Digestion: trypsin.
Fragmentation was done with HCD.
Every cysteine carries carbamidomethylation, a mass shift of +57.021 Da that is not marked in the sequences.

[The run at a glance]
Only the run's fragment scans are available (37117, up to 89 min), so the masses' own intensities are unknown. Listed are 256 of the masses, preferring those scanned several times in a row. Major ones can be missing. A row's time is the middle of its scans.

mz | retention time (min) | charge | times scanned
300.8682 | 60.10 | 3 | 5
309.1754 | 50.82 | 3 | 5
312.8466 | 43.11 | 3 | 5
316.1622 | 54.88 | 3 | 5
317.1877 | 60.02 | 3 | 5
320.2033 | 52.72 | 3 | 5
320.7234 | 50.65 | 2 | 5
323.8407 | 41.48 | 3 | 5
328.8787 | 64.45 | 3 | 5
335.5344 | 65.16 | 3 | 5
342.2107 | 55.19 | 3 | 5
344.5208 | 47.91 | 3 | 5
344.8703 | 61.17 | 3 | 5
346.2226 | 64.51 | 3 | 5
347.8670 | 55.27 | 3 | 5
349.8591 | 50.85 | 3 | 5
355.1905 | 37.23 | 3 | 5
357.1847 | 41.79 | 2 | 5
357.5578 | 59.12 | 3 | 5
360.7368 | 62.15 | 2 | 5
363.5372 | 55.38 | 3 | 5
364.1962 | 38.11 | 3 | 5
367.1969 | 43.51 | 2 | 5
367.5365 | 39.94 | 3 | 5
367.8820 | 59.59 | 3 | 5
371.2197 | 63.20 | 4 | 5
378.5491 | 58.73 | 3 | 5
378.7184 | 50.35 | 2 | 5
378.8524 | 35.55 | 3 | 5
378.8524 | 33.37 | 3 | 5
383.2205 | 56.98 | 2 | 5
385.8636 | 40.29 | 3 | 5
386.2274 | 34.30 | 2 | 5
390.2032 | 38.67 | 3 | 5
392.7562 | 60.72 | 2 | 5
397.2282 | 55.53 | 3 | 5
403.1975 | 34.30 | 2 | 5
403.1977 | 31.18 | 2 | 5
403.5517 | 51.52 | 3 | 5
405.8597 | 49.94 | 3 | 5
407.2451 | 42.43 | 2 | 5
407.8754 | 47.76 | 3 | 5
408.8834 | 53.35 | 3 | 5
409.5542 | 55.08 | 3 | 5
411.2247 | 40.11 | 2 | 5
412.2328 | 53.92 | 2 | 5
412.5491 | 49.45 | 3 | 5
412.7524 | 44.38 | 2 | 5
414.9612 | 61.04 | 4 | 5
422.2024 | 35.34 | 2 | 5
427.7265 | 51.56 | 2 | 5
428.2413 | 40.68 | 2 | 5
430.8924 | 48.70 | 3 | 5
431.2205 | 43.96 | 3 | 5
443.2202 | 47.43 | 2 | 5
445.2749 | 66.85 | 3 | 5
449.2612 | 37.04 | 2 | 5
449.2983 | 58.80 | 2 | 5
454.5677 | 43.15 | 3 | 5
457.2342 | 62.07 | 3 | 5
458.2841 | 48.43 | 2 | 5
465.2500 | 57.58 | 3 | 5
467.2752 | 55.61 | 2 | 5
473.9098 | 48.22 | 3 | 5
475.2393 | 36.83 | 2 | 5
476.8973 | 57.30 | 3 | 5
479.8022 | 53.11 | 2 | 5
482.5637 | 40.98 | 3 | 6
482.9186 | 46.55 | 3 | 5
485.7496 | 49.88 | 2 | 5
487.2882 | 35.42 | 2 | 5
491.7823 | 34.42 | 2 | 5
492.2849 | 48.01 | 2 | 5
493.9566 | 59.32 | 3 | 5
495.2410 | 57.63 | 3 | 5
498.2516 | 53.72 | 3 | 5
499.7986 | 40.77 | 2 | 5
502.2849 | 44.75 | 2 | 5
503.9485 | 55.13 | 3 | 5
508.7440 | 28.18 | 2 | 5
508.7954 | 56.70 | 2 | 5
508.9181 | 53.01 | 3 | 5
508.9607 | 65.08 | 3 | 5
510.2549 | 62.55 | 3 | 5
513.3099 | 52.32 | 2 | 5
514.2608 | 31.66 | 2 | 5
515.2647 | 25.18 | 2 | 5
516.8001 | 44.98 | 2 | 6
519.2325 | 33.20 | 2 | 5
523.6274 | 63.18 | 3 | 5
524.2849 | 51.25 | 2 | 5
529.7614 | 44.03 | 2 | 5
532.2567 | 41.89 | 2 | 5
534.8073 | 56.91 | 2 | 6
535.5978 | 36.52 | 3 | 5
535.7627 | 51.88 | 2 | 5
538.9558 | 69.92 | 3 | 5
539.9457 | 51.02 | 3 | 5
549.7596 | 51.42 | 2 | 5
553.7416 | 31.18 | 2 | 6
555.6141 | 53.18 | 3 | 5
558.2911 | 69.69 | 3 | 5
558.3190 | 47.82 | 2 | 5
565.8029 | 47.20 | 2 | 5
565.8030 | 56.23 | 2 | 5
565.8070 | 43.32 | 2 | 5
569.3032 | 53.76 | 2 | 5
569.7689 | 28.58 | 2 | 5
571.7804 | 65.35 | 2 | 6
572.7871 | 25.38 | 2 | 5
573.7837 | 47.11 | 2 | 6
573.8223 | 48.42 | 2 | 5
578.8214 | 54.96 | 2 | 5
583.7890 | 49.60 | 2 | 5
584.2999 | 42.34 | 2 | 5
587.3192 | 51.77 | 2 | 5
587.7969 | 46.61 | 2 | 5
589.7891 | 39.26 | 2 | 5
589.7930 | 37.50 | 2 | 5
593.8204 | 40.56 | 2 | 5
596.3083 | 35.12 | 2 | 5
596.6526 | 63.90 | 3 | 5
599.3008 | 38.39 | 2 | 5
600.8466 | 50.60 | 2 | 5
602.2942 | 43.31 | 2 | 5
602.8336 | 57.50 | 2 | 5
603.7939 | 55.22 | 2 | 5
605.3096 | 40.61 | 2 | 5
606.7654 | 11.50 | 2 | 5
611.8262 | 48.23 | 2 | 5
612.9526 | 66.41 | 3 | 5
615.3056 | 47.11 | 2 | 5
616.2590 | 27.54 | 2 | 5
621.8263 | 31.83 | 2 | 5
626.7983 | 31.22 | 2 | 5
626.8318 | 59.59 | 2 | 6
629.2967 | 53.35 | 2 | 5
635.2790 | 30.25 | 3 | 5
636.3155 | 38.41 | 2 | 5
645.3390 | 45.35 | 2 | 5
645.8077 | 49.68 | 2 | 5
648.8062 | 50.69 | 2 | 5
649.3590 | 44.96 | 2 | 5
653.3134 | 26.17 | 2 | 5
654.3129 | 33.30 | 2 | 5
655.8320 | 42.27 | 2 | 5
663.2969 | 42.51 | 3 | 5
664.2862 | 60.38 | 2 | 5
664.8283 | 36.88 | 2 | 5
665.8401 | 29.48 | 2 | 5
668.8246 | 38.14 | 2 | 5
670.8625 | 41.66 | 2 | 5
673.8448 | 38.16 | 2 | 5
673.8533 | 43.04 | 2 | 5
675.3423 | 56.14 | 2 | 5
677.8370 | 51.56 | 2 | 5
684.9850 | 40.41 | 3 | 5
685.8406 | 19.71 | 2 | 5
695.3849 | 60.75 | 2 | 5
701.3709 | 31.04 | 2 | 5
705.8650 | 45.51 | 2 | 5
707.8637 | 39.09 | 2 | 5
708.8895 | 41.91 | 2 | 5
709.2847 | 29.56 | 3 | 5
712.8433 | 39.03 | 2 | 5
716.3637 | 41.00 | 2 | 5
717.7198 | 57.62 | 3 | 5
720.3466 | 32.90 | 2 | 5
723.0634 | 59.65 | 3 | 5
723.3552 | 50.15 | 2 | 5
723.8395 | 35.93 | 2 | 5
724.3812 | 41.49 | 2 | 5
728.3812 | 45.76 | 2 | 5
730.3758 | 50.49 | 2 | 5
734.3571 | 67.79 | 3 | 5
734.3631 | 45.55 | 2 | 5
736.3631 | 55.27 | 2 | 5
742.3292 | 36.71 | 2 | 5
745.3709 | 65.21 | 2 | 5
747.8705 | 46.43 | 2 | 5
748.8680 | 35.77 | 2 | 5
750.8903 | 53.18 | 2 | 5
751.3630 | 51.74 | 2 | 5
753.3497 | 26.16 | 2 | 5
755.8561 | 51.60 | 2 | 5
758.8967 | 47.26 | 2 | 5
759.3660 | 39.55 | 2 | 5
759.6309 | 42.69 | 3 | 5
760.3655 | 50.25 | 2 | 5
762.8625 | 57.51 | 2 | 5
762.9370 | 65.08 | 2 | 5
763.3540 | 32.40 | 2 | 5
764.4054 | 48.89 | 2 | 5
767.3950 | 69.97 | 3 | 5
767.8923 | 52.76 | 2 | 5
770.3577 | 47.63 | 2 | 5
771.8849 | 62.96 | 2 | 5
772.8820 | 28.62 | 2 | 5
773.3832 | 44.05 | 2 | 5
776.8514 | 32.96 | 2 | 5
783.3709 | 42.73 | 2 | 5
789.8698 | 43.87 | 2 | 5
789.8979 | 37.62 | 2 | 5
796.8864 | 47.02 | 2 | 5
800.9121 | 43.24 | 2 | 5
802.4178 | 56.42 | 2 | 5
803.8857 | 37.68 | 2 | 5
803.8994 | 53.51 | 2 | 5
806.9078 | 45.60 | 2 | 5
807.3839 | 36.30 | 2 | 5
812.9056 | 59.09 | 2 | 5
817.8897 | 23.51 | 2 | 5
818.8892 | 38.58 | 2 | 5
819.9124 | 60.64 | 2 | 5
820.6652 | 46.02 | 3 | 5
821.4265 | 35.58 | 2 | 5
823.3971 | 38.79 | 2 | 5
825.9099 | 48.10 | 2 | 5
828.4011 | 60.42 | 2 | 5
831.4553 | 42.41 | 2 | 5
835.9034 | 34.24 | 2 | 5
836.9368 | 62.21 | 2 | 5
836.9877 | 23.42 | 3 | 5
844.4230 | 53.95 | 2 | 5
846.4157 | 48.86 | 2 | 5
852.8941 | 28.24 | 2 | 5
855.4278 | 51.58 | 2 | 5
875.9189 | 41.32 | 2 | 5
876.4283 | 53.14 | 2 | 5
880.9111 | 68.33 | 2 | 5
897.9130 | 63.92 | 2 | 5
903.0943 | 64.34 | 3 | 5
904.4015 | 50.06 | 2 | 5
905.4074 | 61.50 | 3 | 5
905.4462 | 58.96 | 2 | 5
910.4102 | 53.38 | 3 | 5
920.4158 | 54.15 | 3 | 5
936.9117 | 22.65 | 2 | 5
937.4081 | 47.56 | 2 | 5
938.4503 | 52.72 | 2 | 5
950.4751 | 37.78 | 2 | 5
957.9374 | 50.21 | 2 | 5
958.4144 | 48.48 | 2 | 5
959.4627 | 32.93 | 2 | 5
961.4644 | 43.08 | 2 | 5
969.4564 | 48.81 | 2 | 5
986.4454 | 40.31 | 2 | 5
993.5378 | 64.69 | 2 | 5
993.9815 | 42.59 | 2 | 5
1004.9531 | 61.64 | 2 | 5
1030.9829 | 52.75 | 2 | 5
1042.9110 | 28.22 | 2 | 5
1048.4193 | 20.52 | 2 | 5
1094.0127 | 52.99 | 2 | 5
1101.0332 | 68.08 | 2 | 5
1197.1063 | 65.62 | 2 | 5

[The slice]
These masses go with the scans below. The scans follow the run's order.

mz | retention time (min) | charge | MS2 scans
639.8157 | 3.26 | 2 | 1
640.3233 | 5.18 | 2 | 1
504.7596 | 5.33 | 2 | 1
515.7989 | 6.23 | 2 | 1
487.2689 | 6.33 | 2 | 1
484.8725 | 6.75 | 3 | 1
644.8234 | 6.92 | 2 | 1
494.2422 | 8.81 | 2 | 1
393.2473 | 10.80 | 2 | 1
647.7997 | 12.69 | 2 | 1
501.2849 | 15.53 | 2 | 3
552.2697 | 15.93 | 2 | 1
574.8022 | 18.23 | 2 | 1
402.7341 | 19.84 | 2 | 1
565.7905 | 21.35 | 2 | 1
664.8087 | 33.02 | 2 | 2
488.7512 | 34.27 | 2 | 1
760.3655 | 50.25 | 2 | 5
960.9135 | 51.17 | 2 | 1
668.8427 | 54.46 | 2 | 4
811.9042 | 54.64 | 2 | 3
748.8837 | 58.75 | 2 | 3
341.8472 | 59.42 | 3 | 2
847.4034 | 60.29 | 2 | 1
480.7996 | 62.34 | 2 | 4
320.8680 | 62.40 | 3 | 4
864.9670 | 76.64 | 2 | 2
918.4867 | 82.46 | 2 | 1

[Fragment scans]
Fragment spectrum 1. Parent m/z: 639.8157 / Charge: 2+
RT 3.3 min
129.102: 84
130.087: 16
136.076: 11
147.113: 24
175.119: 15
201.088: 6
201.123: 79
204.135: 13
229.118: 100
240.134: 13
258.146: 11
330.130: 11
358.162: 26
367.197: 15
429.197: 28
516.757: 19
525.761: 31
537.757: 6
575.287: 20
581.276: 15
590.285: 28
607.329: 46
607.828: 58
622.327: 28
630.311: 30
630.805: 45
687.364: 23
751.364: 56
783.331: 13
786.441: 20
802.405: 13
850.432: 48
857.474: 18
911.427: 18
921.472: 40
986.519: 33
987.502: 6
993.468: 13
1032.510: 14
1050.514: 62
Candidates:
* VEEAVEAM(ox)KEK: 99%
Annotated peaks: 229.12 -> b2+, 129.10 -> y1-H2O+, 201.12 -> a2+, 1050.51 -> y9+, 751.36 -> y6+, 850.43 -> y7+, 630.81 -> prec-H2O++, 921.47 -> y8+, 986.52 -> y9-CH4SO+, 525.76 -> y9++, 429.20 -> b4+, 622.33 -> y5+, 590.29 -> y10++, 358.16 -> b3+, 147.11 -> y1+, 687.36 -> y6-CH4SO+, 786.44 -> y7-CH4SO+, 516.76 -> y9-H2O++, 857.47 -> y8-CH4SO+, 130.09 -> y1-NH3+, 581.28 -> y10-H2O++, 1032.51 -> y9-H2O+, 330.13 -> int(EEA), 258.15 -> y2-H2O+, 201.09 -> int(EA)

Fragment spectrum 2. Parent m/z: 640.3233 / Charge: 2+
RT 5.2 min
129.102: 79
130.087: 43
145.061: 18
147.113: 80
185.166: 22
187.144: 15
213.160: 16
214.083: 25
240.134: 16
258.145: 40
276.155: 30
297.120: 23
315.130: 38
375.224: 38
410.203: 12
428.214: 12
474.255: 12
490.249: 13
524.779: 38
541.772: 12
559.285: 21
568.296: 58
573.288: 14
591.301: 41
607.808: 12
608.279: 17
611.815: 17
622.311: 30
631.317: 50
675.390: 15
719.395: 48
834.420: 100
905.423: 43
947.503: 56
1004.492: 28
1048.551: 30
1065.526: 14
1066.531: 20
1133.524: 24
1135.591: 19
Candidates:
* GSSTLDKTDVEK: 99%
Annotated peaks: 834.42 -> y7+, 147.11 -> y1+, 129.10 -> y1-H2O+, 568.30 -> y10++, 947.50 -> y8+, 631.32 -> prec-H2O++, 719.40 -> y6+, 905.42 -> b9+, 130.09 -> y1-NH3+, 591.30 -> y5+, 258.15 -> y2-H2O+, 315.13 -> b4-H2O+, 375.22 -> y3+, 524.78 -> y9++, 276.16 -> y2+, 1048.55 -> y9+, 1004.49 -> b10+, 214.08 -> b3-H2O+, 1133.52 -> b11+, 559.29 -> y10-H2O++, 1135.59 -> y10+, 145.06 -> b2+, 611.82 -> y11++, 573.29 -> y5-H2O+, 490.25 -> y4+, 428.21 -> b5-H2O+, 474.26 -> y8++

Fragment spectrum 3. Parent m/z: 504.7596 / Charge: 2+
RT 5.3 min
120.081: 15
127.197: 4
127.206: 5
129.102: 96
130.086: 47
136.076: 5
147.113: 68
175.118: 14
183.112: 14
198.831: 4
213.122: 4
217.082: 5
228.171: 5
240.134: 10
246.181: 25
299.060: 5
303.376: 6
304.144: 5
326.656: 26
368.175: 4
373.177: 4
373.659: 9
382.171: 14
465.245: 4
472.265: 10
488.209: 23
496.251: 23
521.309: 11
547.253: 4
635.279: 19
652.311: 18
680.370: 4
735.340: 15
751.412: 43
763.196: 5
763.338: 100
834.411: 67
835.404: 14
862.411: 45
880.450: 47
Candidates:
* SERDFQVK: 99%
Annotated peaks: 763.34 -> b6+, 129.10 -> y1-H2O+, 147.11 -> y1+, 834.41 -> a7+, 130.09 -> y1-NH3+, 862.41 -> b7+, 246.18 -> y2+, 496.25 -> prec-NH3++, 488.21 -> b4+, 635.28 -> b5+, 120.08 -> imm(F), 735.34 -> a6+, 382.17 -> b6++, 521.31 -> y4+, 373.66 -> b6-NH3++, 217.08 -> b2+, 228.17 -> y2-H2O+

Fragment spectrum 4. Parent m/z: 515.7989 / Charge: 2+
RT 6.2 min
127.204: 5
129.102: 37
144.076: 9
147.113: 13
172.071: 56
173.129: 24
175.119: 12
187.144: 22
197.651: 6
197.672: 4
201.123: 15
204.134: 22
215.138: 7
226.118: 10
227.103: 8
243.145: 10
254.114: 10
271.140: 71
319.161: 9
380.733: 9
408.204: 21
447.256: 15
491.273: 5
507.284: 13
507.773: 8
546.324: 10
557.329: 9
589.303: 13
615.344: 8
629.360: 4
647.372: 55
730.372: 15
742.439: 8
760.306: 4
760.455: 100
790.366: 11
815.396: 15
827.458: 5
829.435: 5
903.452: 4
Candidates:
* NGVITVKDGK: 99%
Annotated peaks: 760.46 -> y7+, 271.14 -> b3+, 172.07 -> b2+, 647.37 -> y6+, 129.10 -> y1-H2O+, 173.13 -> int(TV-CO), 204.13 -> y2+, 187.14 -> int(IT-CO), 201.12 -> int(TV), 447.26 -> y4+, 147.11 -> y1+, 507.28 -> prec-NH3++, 546.32 -> y5+, 254.11 -> b3-NH3+, 243.15 -> a3+, 319.16 -> y3+, 144.08 -> a2+, 380.73 -> y7++, 742.44 -> y7-H2O+, 215.14 -> int(IT), 827.46 -> b8+, 629.36 -> y6-H2O+

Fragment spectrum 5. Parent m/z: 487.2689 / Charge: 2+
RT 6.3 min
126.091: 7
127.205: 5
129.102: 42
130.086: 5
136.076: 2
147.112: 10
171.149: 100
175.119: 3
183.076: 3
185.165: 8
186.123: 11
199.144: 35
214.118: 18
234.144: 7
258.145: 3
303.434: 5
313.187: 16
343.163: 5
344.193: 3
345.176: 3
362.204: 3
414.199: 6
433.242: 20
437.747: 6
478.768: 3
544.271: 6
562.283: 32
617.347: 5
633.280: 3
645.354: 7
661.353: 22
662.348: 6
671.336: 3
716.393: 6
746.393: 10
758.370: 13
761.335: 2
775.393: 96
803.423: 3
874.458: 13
Candidates:
* VVNVEAQSK: 99%
Annotated peaks: 171.15 -> a2+, 775.39 -> y7+, 129.10 -> y1-H2O+, 199.14 -> b2+, 562.28 -> y5+, 661.35 -> y6+, 433.24 -> y4+, 214.12 -> int(VN), 313.19 -> b3+, 758.37 -> y7-NH3+, 874.46 -> y8+, 186.12 -> int(VN-CO), 147.11 -> y1+, 234.14 -> y2+, 414.20 -> int(NVEA), 544.27 -> y5-H2O+, 130.09 -> y1-NH3+, 343.16 -> int(NVE), 362.20 -> y3+, 345.18 -> y3-NH3+, 344.19 -> y3-H2O+

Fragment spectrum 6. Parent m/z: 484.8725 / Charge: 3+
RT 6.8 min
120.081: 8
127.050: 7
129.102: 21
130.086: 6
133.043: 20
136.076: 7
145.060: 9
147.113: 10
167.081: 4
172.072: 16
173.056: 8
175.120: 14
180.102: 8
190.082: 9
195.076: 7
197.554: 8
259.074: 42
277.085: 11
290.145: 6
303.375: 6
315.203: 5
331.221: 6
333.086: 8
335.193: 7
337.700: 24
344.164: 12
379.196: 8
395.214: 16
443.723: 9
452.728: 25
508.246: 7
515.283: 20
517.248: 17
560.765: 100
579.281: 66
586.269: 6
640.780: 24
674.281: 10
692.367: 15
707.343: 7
Candidates:
* DGCSEDDTLERR: 99%
Annotated peaks: 560.77 -> y9++, 452.73 -> y7++, 337.70 -> y5++, 640.78 -> y10++, 133.04 -> imm(C(cam)), 517.25 -> y8++, 395.21 -> y6++, 175.12 -> y1+, 145.06 -> a2+, 443.72 -> y7-H2O++, 333.09 -> b3+, 173.06 -> b2+, 508.25 -> y8-H2O++, 331.22 -> y2+

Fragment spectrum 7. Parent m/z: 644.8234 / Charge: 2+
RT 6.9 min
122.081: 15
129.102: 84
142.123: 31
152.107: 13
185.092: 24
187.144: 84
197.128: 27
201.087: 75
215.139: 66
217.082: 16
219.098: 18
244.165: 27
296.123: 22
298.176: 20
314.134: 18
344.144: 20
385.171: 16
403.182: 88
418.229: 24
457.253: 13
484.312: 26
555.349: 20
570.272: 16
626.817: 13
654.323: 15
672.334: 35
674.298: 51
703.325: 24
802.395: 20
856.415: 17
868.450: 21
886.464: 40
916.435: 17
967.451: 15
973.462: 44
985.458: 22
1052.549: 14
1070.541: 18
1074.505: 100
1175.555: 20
Candidates:
* LTTGNKPSSPSEA: 99%
Annotated peaks: 1074.51 -> y11+, 403.18 -> y4+, 187.14 -> a2+, 201.09 -> y2-H2O+, 215.14 -> b2+, 674.30 -> y7+, 973.46 -> y10+, 886.46 -> b9+, 197.13 -> b2-H2O+, 185.09 -> int(PS), 296.12 -> int(PSE-H2O), 868.45 -> b9-H2O+, 298.18 -> b3-H2O+, 802.40 -> y8+, 1175.56 -> y12+, 1070.54 -> b11+, 219.10 -> y2+, 314.13 -> int(PSE), 916.44 -> y9+, 217.08 -> int(SE), 385.17 -> y4-H2O+

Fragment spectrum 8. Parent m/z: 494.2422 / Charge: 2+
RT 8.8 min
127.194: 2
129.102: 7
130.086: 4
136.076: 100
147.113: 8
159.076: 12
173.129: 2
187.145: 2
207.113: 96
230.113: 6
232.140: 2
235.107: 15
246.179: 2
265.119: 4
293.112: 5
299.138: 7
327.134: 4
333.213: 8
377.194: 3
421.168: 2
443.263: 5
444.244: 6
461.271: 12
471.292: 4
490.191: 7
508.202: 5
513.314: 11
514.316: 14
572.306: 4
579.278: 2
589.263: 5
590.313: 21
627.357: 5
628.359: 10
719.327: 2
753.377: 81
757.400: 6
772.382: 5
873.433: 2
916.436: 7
Candidates:
* AYYEQSVK: 99%
Annotated peaks: 136.08 -> imm(Y), 207.11 -> a2+, 753.38 -> y6+, 590.31 -> y5+, 235.11 -> b2+, 461.27 -> y4+, 333.21 -> y3+, 147.11 -> y1+, 129.10 -> y1-H2O+, 916.44 -> y7+, 299.14 -> int(YY-CO), 444.24 -> y4-NH3+, 443.26 -> y4-H2O+, 508.20 -> int(YEQS), 293.11 -> int(YE), 265.12 -> int(YE-CO), 572.31 -> y5-H2O+, 130.09 -> y1-NH3+, 327.13 -> int(YY), 377.19 -> y6++, 421.17 -> int(YEQ), 246.18 -> y2+

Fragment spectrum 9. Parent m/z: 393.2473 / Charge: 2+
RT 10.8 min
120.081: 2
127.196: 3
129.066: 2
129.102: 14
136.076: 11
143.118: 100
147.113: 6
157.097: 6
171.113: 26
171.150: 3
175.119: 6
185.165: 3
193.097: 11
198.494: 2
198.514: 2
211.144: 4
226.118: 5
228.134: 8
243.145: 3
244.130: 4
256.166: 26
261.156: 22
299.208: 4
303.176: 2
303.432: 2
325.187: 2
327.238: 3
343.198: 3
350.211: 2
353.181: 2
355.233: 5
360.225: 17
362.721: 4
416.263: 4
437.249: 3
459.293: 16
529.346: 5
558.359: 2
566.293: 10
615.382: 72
Candidates:
* AVGVVVNK: 98%
Annotated peaks: 143.12 -> a2+, 615.38 -> y6+, 171.11 -> b2+, 256.17 -> int(VGV), 261.16 -> y2+, 360.23 -> y3+, 459.29 -> y4+, 129.10 -> y1-H2O+, 228.13 -> b3+, 157.10 -> int(VG), 147.11 -> y1+, 355.23 -> int(VGVV), 244.13 -> y2-NH3+, 343.20 -> y3-NH3+, 243.15 -> y2-H2O+, 558.36 -> y5+

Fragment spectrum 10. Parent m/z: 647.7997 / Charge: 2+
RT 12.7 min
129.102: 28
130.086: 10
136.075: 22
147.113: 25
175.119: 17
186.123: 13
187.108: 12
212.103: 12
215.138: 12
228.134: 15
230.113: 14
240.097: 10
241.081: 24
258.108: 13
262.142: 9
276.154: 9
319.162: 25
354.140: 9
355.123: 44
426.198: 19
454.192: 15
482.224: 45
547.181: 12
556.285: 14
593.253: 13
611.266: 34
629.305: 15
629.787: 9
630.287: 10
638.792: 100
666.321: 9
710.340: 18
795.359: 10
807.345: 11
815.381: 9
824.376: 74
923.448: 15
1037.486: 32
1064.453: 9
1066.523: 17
Candidates:
* QENVNVEYGDK: 99%
Annotated peaks: 638.79 -> prec-H2O++, 824.38 -> y7+, 482.22 -> y4+, 355.12 -> b3-NH3+, 611.27 -> y5+, 1037.49 -> y9+, 129.10 -> y1-H2O+, 147.11 -> y1+, 319.16 -> y3+, 241.08 -> b2-NH3+, 136.08 -> imm(Y), 710.34 -> y6+, 454.19 -> b4-NH3+, 923.45 -> y8+, 230.11 -> a2+, 258.11 -> b2+, 593.25 -> y5-H2O+, 807.35 -> y7-NH3+, 130.09 -> y1-NH3+, 240.10 -> b2-H2O+, 795.36 -> b7-H2O+, 354.14 -> b3-H2O+, 262.14 -> y2+, 666.32 -> b6-H2O+

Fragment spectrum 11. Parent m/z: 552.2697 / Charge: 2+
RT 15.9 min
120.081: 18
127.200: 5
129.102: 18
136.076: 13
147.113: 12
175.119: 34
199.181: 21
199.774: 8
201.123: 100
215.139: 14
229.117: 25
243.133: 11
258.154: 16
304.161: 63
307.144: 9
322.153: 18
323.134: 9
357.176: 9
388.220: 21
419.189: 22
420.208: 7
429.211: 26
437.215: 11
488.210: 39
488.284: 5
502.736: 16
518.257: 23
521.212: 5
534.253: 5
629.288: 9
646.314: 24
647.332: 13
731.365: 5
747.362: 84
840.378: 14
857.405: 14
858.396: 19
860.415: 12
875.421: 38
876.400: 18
Candidates:
* DLQTQVDER: 99%
Annotated peaks: 201.12 -> a2+, 747.36 -> y6+, 304.16 -> y2+, 875.42 -> y7+, 175.12 -> y1+, 429.21 -> y7-H2O++, 229.12 -> b2+, 646.31 -> y5+, 518.26 -> y4+, 419.19 -> y3+, 858.40 -> y7-NH3+, 857.41 -> y7-H2O+, 629.29 -> y5-NH3+, 357.18 -> b3+

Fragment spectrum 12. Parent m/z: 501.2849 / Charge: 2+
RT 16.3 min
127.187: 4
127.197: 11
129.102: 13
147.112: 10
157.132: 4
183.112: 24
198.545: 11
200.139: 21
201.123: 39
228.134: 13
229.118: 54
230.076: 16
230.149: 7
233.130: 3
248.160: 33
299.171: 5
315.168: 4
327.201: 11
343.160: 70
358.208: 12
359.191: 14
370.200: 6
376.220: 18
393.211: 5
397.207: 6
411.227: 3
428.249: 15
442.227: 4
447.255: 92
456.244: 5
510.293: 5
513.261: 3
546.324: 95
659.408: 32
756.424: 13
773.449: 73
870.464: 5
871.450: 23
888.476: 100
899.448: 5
Candidates:
* IDNLVAQTK: 99%
Annotated peaks: 888.48 -> y8+, 546.32 -> y5+, 447.26 -> y4+, 773.45 -> y7+, 343.16 -> b3+, 229.12 -> b2+, 201.12 -> a2+, 248.16 -> y2+, 659.41 -> y6+, 871.45 -> y8-NH3+, 200.14 -> int(NL-CO), 376.22 -> y3+, 230.08 -> int(DN), 428.25 -> a4+, 359.19 -> y3-NH3+, 129.10 -> y1-H2O+, 228.13 -> int(NL), 756.42 -> y7-NH3+, 358.21 -> y3-H2O+, 327.20 -> int(NLV), 147.11 -> y1+, 230.15 -> y2-H2O+, 299.17 -> int(VAQ), 456.24 -> b4+, 870.46 -> y8-H2O+, 442.23 -> int(DNLV), 315.17 -> a3+

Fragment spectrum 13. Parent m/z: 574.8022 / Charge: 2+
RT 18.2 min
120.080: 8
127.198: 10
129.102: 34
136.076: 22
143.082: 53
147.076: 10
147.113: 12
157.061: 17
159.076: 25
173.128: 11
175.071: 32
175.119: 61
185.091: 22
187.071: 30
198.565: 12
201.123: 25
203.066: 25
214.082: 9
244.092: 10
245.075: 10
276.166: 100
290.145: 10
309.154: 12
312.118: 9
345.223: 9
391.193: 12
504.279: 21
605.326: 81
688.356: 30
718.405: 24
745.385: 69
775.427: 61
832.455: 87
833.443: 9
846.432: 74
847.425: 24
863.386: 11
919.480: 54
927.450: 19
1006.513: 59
Candidates:
* AASSGGLTLDTR: 99%
Annotated peaks: 276.17 -> y2+, 832.46 -> y8+, 605.33 -> y5+, 175.12 -> y1+, 775.43 -> y7+, 1006.51 -> y10+, 919.48 -> y9+, 143.08 -> b2+, 175.07 -> int(SS), 159.08 -> int(AS), 718.41 -> y6+, 504.28 -> y4+, 157.06 -> int(SS-H2O), 391.19 -> y3+, 147.08 -> int(SS-CO)

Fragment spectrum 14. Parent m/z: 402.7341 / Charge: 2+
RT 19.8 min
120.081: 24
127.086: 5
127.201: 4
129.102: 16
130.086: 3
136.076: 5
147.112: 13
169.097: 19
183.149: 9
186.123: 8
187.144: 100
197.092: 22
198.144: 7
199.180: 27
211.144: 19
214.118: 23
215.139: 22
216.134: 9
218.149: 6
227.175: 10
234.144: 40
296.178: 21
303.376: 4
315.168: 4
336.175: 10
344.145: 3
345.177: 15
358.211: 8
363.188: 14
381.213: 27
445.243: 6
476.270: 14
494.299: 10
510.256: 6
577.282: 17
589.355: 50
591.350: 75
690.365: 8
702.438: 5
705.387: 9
Candidates:
* VNPLFSK: 99%
Annotated peaks: 591.35 -> y5+, 234.14 -> y2+, 381.21 -> y3+, 120.08 -> imm(F), 214.12 -> b2+, 197.09 -> b2-NH3+, 296.18 -> y5++, 211.14 -> int(PL), 129.10 -> y1-H2O+, 147.11 -> y1+, 494.30 -> y4+, 705.39 -> y6+, 183.15 -> int(PL-CO), 216.13 -> y2-H2O+, 358.21 -> int(PLF), 186.12 -> a2+, 445.24 -> int(PLFS), 130.09 -> y1-NH3+

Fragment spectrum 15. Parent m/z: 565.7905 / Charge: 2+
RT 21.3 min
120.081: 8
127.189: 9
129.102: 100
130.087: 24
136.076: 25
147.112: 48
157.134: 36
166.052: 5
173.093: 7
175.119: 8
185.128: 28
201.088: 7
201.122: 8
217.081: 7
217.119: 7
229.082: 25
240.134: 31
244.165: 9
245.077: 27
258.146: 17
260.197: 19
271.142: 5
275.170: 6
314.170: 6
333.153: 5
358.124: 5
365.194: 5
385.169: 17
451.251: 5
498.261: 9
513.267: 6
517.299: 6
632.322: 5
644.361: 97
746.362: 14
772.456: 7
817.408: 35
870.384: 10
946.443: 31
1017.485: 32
Candidates:
* IAEANDELQK: 99%
Annotated peaks: 129.10 -> y1-H2O+, 147.11 -> y1+, 157.13 -> a2+, 817.41 -> y7+, 1017.49 -> y9+, 946.44 -> y8+, 185.13 -> b2+, 130.09 -> y1-NH3+, 258.15 -> y2-NH3+, 746.36 -> y6+, 314.17 -> b3+, 275.17 -> y2+, 517.30 -> y4+, 632.32 -> y5+

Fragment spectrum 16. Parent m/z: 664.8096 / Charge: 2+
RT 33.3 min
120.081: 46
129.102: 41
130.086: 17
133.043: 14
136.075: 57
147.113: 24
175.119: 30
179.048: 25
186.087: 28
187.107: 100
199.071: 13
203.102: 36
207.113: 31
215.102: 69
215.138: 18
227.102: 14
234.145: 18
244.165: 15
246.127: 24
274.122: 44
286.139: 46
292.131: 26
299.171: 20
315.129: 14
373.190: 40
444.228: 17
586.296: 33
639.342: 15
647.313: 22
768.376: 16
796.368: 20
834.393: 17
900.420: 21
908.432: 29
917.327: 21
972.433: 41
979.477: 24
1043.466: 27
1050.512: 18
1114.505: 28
Candidates:
* DVAAGM(ox)EYLESK: 99%
Annotated peaks: 187.11 -> a2+, 215.10 -> b2+, 136.08 -> imm(Y), 286.14 -> b3+, 129.10 -> y1-H2O+, 972.43 -> y8+, 908.43 -> y8-CH4SO+, 1114.51 -> y10+, 1043.47 -> y9+, 979.48 -> y9-CH4SO+, 147.11 -> y1+, 299.17 -> int(VAAG), 1050.51 -> y10-CH4SO+, 234.15 -> y2+, 130.09 -> y1-NH3+, 768.38 -> y6+

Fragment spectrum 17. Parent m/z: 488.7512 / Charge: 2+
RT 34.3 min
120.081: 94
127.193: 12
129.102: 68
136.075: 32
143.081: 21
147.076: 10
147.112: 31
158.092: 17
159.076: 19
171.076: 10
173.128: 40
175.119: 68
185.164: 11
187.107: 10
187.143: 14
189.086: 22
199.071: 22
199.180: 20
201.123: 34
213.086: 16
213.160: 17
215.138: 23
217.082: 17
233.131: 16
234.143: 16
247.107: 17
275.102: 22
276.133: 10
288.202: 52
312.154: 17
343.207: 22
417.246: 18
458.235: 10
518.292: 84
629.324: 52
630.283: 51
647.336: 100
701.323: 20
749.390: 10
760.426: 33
Candidates:
* ESIETEIR: 99%
Annotated peaks: 647.34 -> y5+, 518.29 -> y4+, 175.12 -> y1+, 629.32 -> y5-H2O+, 288.20 -> y2+, 173.13 -> int(SI-CO), 201.12 -> int(SI), 760.43 -> y6+, 189.09 -> a2+, 199.07 -> b2-H2O+, 417.25 -> y3+, 312.15 -> b3-H2O+, 217.08 -> b2+, 158.09 -> y1-NH3+

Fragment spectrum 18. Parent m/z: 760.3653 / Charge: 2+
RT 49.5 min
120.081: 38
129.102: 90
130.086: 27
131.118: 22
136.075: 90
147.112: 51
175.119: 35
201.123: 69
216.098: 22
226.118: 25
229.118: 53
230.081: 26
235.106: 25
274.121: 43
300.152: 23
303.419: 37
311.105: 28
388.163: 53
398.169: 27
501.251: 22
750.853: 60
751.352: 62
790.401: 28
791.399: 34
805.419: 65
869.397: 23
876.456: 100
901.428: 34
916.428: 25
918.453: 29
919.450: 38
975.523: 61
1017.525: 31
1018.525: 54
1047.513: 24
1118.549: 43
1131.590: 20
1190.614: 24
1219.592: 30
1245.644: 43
Candidates:
* YAYM(ox)VAGGPQTFAK: 90%
Annotated peaks: 876.46 -> y9+, 129.10 -> y1-H2O+, 136.08 -> imm(Y), 201.12 -> y2-NH3+, 805.42 -> y8+, 751.35 -> prec-H2O++, 975.52 -> y10+, 147.11 -> y1+, 120.08 -> imm(F), 130.09 -> y1-NH3+, 398.17 -> b3+, 235.11 -> b2+

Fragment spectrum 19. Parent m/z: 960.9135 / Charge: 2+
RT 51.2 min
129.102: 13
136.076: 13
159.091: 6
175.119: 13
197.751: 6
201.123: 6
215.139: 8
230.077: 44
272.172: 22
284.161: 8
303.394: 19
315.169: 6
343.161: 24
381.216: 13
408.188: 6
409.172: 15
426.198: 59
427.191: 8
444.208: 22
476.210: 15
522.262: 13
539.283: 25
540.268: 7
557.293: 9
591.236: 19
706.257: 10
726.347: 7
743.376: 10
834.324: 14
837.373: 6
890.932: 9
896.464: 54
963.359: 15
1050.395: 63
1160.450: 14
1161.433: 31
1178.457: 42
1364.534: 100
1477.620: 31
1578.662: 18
Candidates:
* DNLTLWQSEQDDRDGE: 99%
Annotated peaks: 1364.53 -> y11+, 1050.40 -> y9+, 426.20 -> b4-H2O+, 230.08 -> b2+, 1178.46 -> y10+, 1477.62 -> y12+, 1161.43 -> y10-NH3+, 539.28 -> b5-H2O+, 343.16 -> b3+, 444.21 -> b4+, 591.24 -> y5+, 1578.66 -> y13+, 476.21 -> y4+, 963.36 -> y8+, 834.32 -> y7+, 1160.45 -> y10-H2O+, 706.26 -> y6+, 743.38 -> b6+, 557.29 -> b5+, 215.14 -> int(LT), 726.35 -> b6-NH3+, 540.27 -> b5-NH3+, 315.17 -> a3+, 159.09 -> imm(W), 837.37 -> y14-H2O++

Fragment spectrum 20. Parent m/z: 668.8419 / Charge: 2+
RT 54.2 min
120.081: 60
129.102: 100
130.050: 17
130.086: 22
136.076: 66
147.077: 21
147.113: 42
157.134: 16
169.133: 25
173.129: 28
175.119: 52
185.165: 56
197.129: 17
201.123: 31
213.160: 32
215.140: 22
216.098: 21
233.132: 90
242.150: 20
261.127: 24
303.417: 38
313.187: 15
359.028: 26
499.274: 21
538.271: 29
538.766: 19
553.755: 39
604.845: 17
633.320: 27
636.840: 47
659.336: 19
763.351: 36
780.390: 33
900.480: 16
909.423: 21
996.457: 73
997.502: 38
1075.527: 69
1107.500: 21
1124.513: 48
Candidates:
* VLQSEFCNAIR: 99%
Annotated peaks: 996.46 -> y8+, 120.08 -> imm(F), 185.17 -> a2+, 175.12 -> y1+, 1124.51 -> y9+, 553.76 -> y9-H2O++, 763.35 -> y6-NH3+, 780.39 -> y6+, 213.16 -> b2+, 633.32 -> y5+, 909.42 -> y7+, 1107.50 -> y9-NH3+

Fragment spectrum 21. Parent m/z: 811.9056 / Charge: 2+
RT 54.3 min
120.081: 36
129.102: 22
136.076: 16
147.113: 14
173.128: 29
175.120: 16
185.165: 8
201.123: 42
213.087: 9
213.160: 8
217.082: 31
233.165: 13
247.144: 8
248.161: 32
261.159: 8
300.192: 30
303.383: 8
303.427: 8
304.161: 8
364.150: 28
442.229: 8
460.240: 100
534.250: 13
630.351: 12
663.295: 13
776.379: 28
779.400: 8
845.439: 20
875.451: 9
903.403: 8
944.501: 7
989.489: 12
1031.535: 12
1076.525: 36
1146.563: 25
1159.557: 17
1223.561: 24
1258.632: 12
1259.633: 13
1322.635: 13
Candidates:
* SEFIDSVSQGIPDTK: 99%
Annotated peaks: 460.24 -> y4+, 120.08 -> imm(F), 248.16 -> y2+, 217.08 -> b2+, 364.15 -> b3+, 1146.56 -> y11+, 129.10 -> y1-H2O+, 845.44 -> y8+, 147.11 -> y1+, 233.17 -> int(FI-CO), 630.35 -> y6+, 1031.54 -> y10+, 213.09 -> int(PD), 261.16 -> int(FI), 442.23 -> y4-H2O+, 944.50 -> y9+

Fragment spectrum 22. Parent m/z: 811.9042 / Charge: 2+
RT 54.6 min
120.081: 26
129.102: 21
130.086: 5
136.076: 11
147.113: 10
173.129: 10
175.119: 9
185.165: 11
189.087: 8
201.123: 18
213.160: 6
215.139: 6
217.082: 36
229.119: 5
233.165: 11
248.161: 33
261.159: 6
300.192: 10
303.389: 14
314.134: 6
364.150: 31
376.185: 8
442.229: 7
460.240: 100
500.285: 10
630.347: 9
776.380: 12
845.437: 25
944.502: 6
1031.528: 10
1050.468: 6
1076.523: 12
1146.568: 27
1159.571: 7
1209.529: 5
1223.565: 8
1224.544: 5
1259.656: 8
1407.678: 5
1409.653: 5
The same precursor as scan 21 and at about the same time. Shared peaks include scan 21's y1+, y2+, y4+, y6+, y8+, y9+, y10+ and y11+.
Candidates:
* SEFIDSVSQGIPDTK: 99%
Annotated peaks: 460.24 -> y4+, 217.08 -> b2+, 248.16 -> y2+, 364.15 -> b3+, 1146.57 -> y11+, 120.08 -> imm(F), 845.44 -> y8+, 129.10 -> y1-H2O+, 201.12 -> int(ID-CO), 233.17 -> int(FI-CO), 147.11 -> y1+, 1031.53 -> y10+, 630.35 -> y6+, 189.09 -> a2+, 1259.66 -> y12+, 376.19 -> int(FID), 442.23 -> y4-H2O+, 1050.47 -> b10+, 944.50 -> y9+, 261.16 -> int(FI), 314.13 -> int(PDT), 130.09 -> y1-NH3+, 229.12 -> int(ID)

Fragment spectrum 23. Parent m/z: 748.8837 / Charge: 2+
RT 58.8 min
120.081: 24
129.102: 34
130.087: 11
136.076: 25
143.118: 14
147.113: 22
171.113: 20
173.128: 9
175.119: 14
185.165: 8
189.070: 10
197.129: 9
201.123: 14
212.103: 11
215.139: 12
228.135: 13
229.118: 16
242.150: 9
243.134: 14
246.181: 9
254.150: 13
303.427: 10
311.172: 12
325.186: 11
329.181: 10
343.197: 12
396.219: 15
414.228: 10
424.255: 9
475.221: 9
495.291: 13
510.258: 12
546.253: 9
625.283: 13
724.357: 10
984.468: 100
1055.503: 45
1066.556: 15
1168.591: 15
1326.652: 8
Candidates:
* VAGTLAPYVDAYEK: 99%
Annotated peaks: 984.47 -> y8+, 1055.50 -> y9+, 129.10 -> y1-H2O+, 136.08 -> imm(Y), 147.11 -> y1+, 171.11 -> b2+, 1168.59 -> y10+, 143.12 -> a2+, 495.29 -> b6-H2O+, 228.14 -> b3+, 625.28 -> y5+, 311.17 -> b4-H2O+, 215.14 -> int(TL), 510.26 -> y4+, 343.20 -> int(AGTL), 130.09 -> y1-NH3+, 724.36 -> y6+, 329.18 -> b4+, 546.25 -> int(PYVDA), 424.26 -> b5-H2O+, 475.22 -> int(PYVD), 197.13 -> int(TL-H2O), 1326.65 -> y12+

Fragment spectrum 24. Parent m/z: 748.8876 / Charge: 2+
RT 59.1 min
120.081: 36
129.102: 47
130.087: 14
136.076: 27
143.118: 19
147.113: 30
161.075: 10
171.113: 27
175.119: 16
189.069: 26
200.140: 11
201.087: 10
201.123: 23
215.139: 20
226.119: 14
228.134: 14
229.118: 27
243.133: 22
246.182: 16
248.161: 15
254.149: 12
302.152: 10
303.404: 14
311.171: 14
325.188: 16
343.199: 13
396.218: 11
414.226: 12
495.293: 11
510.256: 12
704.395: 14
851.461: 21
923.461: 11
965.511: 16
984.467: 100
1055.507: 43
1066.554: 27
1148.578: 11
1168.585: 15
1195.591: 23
Same precursor as scan 23 and at about the same time. Recurring here: scan 23's b2+, b3+, y1+, y4+, y8+, y9+ and y10+.
Candidates:
* VAGTLAPYVDAYEK: 99%
Annotated peaks: 984.47 -> y8+, 129.10 -> y1-H2O+, 1055.51 -> y9+, 147.11 -> y1+, 171.11 -> b2+, 136.08 -> imm(Y), 215.14 -> int(TL), 143.12 -> a2+, 1168.59 -> y10+, 311.17 -> b4-H2O+, 130.09 -> y1-NH3+, 228.13 -> b3+, 343.20 -> int(AGTL), 510.26 -> y4+, 200.14 -> a3+, 495.29 -> b6-H2O+

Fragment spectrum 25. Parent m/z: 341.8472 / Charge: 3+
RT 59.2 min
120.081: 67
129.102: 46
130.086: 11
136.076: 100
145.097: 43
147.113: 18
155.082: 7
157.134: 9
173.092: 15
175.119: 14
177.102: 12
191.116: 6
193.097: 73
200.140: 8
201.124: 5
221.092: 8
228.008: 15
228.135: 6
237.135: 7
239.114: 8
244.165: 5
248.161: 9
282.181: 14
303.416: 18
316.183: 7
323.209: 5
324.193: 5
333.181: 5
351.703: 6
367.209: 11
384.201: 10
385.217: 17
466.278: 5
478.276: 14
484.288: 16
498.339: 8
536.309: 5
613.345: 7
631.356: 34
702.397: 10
Candidates:
* GYTAFVHTK: 99%
Annotated peaks: 136.08 -> imm(Y), 193.10 -> a2+, 120.08 -> imm(F), 129.10 -> y1-H2O+, 145.10 -> int(TA-CO), 631.36 -> y5+, 147.11 -> y1+, 385.22 -> y3+, 484.29 -> y4+, 173.09 -> int(TA), 130.09 -> y1-NH3+, 367.21 -> y3-H2O+, 384.20 -> int(FVH), 702.40 -> y6+, 248.16 -> y2+, 239.11 -> int(HT), 221.09 -> b2+, 613.35 -> y5-H2O+, 155.08 -> int(TA-H2O), 237.14 -> int(VH), 316.18 -> y5++, 351.70 -> y6++, 466.28 -> y4-H2O+

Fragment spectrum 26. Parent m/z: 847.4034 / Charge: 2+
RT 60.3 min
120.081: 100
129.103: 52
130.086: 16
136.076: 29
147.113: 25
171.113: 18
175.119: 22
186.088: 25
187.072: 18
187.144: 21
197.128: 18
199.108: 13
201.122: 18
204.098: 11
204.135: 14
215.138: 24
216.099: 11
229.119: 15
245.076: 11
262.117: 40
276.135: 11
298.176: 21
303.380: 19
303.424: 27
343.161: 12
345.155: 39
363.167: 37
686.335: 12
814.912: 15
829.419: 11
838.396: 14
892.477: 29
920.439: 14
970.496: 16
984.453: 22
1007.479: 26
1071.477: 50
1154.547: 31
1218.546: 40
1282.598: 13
Candidates:
* FNTLFSGM(ox)QYAEAAK: 90%
Annotated peaks: 120.08 -> imm(F), 129.10 -> y1-H2O+, 1071.48 -> y10+, 262.12 -> b2+, 1218.55 -> y11+, 345.16 -> b3-H2O+, 363.17 -> b3+, 1154.55 -> y11-CH4SO+, 136.08 -> imm(Y), 1007.48 -> y10-CH4SO+, 147.11 -> y1+, 215.14 -> int(TL), 984.45 -> y9+, 187.14 -> int(TL-CO), 201.12 -> y2-NH3+, 197.13 -> int(TL-H2O), 130.09 -> y1-NH3+, 838.40 -> prec-H2O++, 343.16 -> int(AEAA), 216.10 -> int(NT)

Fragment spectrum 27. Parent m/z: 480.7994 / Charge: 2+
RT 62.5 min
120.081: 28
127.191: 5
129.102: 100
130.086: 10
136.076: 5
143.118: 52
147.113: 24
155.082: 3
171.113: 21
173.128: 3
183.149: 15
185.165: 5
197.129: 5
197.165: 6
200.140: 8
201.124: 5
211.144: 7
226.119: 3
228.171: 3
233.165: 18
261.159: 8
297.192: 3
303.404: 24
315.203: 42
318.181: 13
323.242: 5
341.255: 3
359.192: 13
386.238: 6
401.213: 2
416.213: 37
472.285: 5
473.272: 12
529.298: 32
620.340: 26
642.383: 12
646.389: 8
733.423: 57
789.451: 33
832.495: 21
Candidates:
* KVIFSAPAK: 99%
Annotated peaks: 129.10 -> y1-H2O+, 733.42 -> y7+, 315.20 -> y3+, 120.08 -> imm(F), 620.34 -> y6+, 147.11 -> y1+, 832.50 -> y8+, 473.27 -> y5+, 130.09 -> y1-NH3+, 646.39 -> b6+, 200.14 -> y2-H2O+, 211.14 -> b2-NH3+, 386.24 -> y4+, 472.29 -> prec-NH3++, 323.24 -> b3-H2O+, 201.12 -> y2-NH3+, 297.19 -> y3-H2O+, 228.17 -> b2+, 341.26 -> b3+

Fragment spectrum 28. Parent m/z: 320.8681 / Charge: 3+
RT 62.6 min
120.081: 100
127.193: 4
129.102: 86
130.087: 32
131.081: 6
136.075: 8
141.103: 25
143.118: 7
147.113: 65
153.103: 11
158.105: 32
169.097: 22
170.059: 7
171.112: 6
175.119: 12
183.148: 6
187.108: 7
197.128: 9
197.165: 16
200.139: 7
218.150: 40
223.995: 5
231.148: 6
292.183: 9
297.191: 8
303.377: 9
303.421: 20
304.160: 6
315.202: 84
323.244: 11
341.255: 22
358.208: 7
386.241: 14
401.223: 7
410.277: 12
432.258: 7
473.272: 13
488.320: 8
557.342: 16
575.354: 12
The same neutral mass as scan 27, at another charge and at about the same time. Shared peaks include that scan's b3+, y1+, y3+, y4+ and y5+.
Candidates:
* KVIFSAPAK: 99%
Annotated peaks: 120.08 -> imm(F), 129.10 -> y1-H2O+, 315.20 -> y3+, 147.11 -> y1+, 218.15 -> y2+, 158.11 -> y3++, 130.09 -> y1-NH3+, 141.10 -> int(AP-CO), 341.26 -> b3+, 169.10 -> int(AP), 557.34 -> b5-H2O+, 386.24 -> y4+, 473.27 -> y5+, 575.35 -> b5+, 323.24 -> b3-H2O+, 488.32 -> b4+, 297.19 -> y3-H2O+, 358.21 -> y7-H2O++, 200.14 -> y2-H2O+

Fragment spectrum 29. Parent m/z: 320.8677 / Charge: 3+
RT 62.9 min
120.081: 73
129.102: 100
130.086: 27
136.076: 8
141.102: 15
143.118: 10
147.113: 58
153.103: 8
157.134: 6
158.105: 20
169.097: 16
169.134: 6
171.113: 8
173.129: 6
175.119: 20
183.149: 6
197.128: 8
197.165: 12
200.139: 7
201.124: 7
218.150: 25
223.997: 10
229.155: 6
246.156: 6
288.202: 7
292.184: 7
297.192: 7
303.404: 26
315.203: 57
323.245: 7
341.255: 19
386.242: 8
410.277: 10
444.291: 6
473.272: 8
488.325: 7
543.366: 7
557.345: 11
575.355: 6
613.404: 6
Same precursor as scan 28 and at about the same time. Recurring here: that scan's b4+, b5+, y1+, y2+, y3+, y3++, y4+ and y5+.
Candidates:
* KVIFSAPAK: 99%
Annotated peaks: 129.10 -> y1-H2O+, 120.08 -> imm(F), 147.11 -> y1+, 315.20 -> y3+, 130.09 -> y1-NH3+, 218.15 -> y2+, 158.11 -> y3++, 341.26 -> b3+, 169.10 -> int(AP), 141.10 -> int(AP-CO), 557.35 -> b5-H2O+, 473.27 -> y5+, 386.24 -> y4+, 488.33 -> b4+, 201.12 -> y2-NH3+, 200.14 -> y2-H2O+, 323.25 -> b3-H2O+, 297.19 -> y3-H2O+, 575.36 -> b5+

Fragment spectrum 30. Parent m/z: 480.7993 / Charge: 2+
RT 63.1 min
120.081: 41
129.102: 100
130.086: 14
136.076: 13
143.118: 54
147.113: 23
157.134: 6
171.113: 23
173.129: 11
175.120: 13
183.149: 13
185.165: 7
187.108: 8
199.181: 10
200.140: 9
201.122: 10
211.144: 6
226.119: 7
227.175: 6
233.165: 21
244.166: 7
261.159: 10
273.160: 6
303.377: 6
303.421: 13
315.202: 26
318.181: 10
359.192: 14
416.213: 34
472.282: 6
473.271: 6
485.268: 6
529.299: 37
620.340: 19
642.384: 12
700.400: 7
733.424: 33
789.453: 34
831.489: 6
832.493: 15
Same precursor as scan 27. Shared peaks include that scan's y1+, y3+, y5+, y6+, y7+ and y8+.
Candidates:
* KVIFSAPAK: 99%
Annotated peaks: 129.10 -> y1-H2O+, 120.08 -> imm(F), 733.42 -> y7+, 315.20 -> y3+, 147.11 -> y1+, 620.34 -> y6+, 832.49 -> y8+, 130.09 -> y1-NH3+, 201.12 -> y2-NH3+, 200.14 -> y2-H2O+, 211.14 -> b2-NH3+, 473.27 -> y5+, 472.28 -> prec-NH3++

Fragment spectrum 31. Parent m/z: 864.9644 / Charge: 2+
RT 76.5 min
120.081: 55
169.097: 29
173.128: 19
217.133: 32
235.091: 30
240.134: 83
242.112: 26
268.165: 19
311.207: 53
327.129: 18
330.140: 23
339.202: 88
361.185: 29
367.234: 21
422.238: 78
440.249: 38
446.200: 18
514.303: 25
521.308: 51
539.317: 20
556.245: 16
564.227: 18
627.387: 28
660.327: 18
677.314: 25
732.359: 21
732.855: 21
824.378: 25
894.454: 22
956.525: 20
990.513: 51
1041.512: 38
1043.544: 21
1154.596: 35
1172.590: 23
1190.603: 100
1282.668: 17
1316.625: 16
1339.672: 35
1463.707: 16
Candidates:
* TVPAAVPGIVFLSGGQSE: 90%
Annotated peaks: 1190.60 -> y12+, 339.20 -> int(VPAA), 240.13 -> int(PAA), 422.24 -> b5-H2O+, 120.08 -> imm(F), 521.31 -> b6-H2O+, 440.25 -> b5+, 235.09 -> y2+, 627.39 -> int(PGIVFL), 677.31 -> y7+, 514.30 -> int(PGIVF), 824.38 -> y8+, 1172.59 -> y12-H2O+, 330.14 -> int(SGGQ), 367.23 -> int(VPGI), 539.32 -> b6+, 268.17 -> int(VPA), 173.13 -> a2+, 564.23 -> y6+

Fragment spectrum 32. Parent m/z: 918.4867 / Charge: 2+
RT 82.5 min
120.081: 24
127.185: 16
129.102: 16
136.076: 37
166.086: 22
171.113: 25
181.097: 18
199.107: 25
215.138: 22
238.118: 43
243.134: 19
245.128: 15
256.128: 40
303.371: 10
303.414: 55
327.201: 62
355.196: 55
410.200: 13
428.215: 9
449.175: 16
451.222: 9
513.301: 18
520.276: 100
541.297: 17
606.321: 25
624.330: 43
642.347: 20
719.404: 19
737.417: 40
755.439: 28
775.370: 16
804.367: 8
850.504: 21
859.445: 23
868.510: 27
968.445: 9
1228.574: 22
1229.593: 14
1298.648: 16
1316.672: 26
Candidates:
* ELAGGLTLIGGGNYPTGVF: 90%
Annotated peaks: 520.28 -> y5+, 355.20 -> int(PTGV), 238.12 -> int(PTG-H2O), 624.33 -> b7-H2O+, 737.42 -> b8-H2O+, 256.13 -> int(PTG), 136.08 -> imm(Y), 868.51 -> b9+, 1316.67 -> b14+, 171.11 -> int(GL), 199.11 -> int(PT), 120.08 -> imm(F), 215.14 -> a2+, 166.09 -> y1+, 850.50 -> b9-H2O+, 642.35 -> b7+, 243.13 -> b2+, 513.30 -> a6+, 181.10 -> int(PT-H2O), 541.30 -> b6+, 410.20 -> b5-H2O+, 968.45 -> y10+, 428.22 -> b5+

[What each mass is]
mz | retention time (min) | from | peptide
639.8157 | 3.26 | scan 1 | VEEAVEAM(ox)KEK
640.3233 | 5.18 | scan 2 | GSSTLDKTDVEK
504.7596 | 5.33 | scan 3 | SERDFQVK
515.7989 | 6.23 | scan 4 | NGVITVKDGK
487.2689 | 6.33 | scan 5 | VVNVEAQSK
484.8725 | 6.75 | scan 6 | DGCSEDDTLERR
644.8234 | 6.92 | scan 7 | LTTGNKPSSPSEA
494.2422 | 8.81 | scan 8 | AYYEQSVK
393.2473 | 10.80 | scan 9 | AVGVVVNK
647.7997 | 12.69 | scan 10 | QENVNVEYGDK
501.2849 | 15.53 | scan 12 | IDNLVAQTK
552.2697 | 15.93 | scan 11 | DLQTQVDER
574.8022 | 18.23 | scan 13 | AASSGGLTLDTR
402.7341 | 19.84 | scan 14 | VNPLFSK
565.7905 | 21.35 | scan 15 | IAEANDELQK
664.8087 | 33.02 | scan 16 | DVAAGM(ox)EYLESK
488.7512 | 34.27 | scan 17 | ESIETEIR
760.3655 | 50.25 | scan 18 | YAYM(ox)VAGGPQTFAK
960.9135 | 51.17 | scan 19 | DNLTLWQSEQDDRDGE
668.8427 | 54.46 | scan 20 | VLQSEFCNAIR
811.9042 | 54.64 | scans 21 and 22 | SEFIDSVSQGIPDTK
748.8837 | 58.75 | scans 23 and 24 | VAGTLAPYVDAYEK
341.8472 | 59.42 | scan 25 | GYTAFVHTK
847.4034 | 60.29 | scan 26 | FNTLFSGM(ox)QYAEAAK
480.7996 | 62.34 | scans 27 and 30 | KVIFSAPAK
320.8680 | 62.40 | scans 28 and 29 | KVIFSAPAK
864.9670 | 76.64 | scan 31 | TVPAAVPGIVFLSGGQSE
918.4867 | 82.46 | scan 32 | ELAGGLTLIGGGNYPTGVF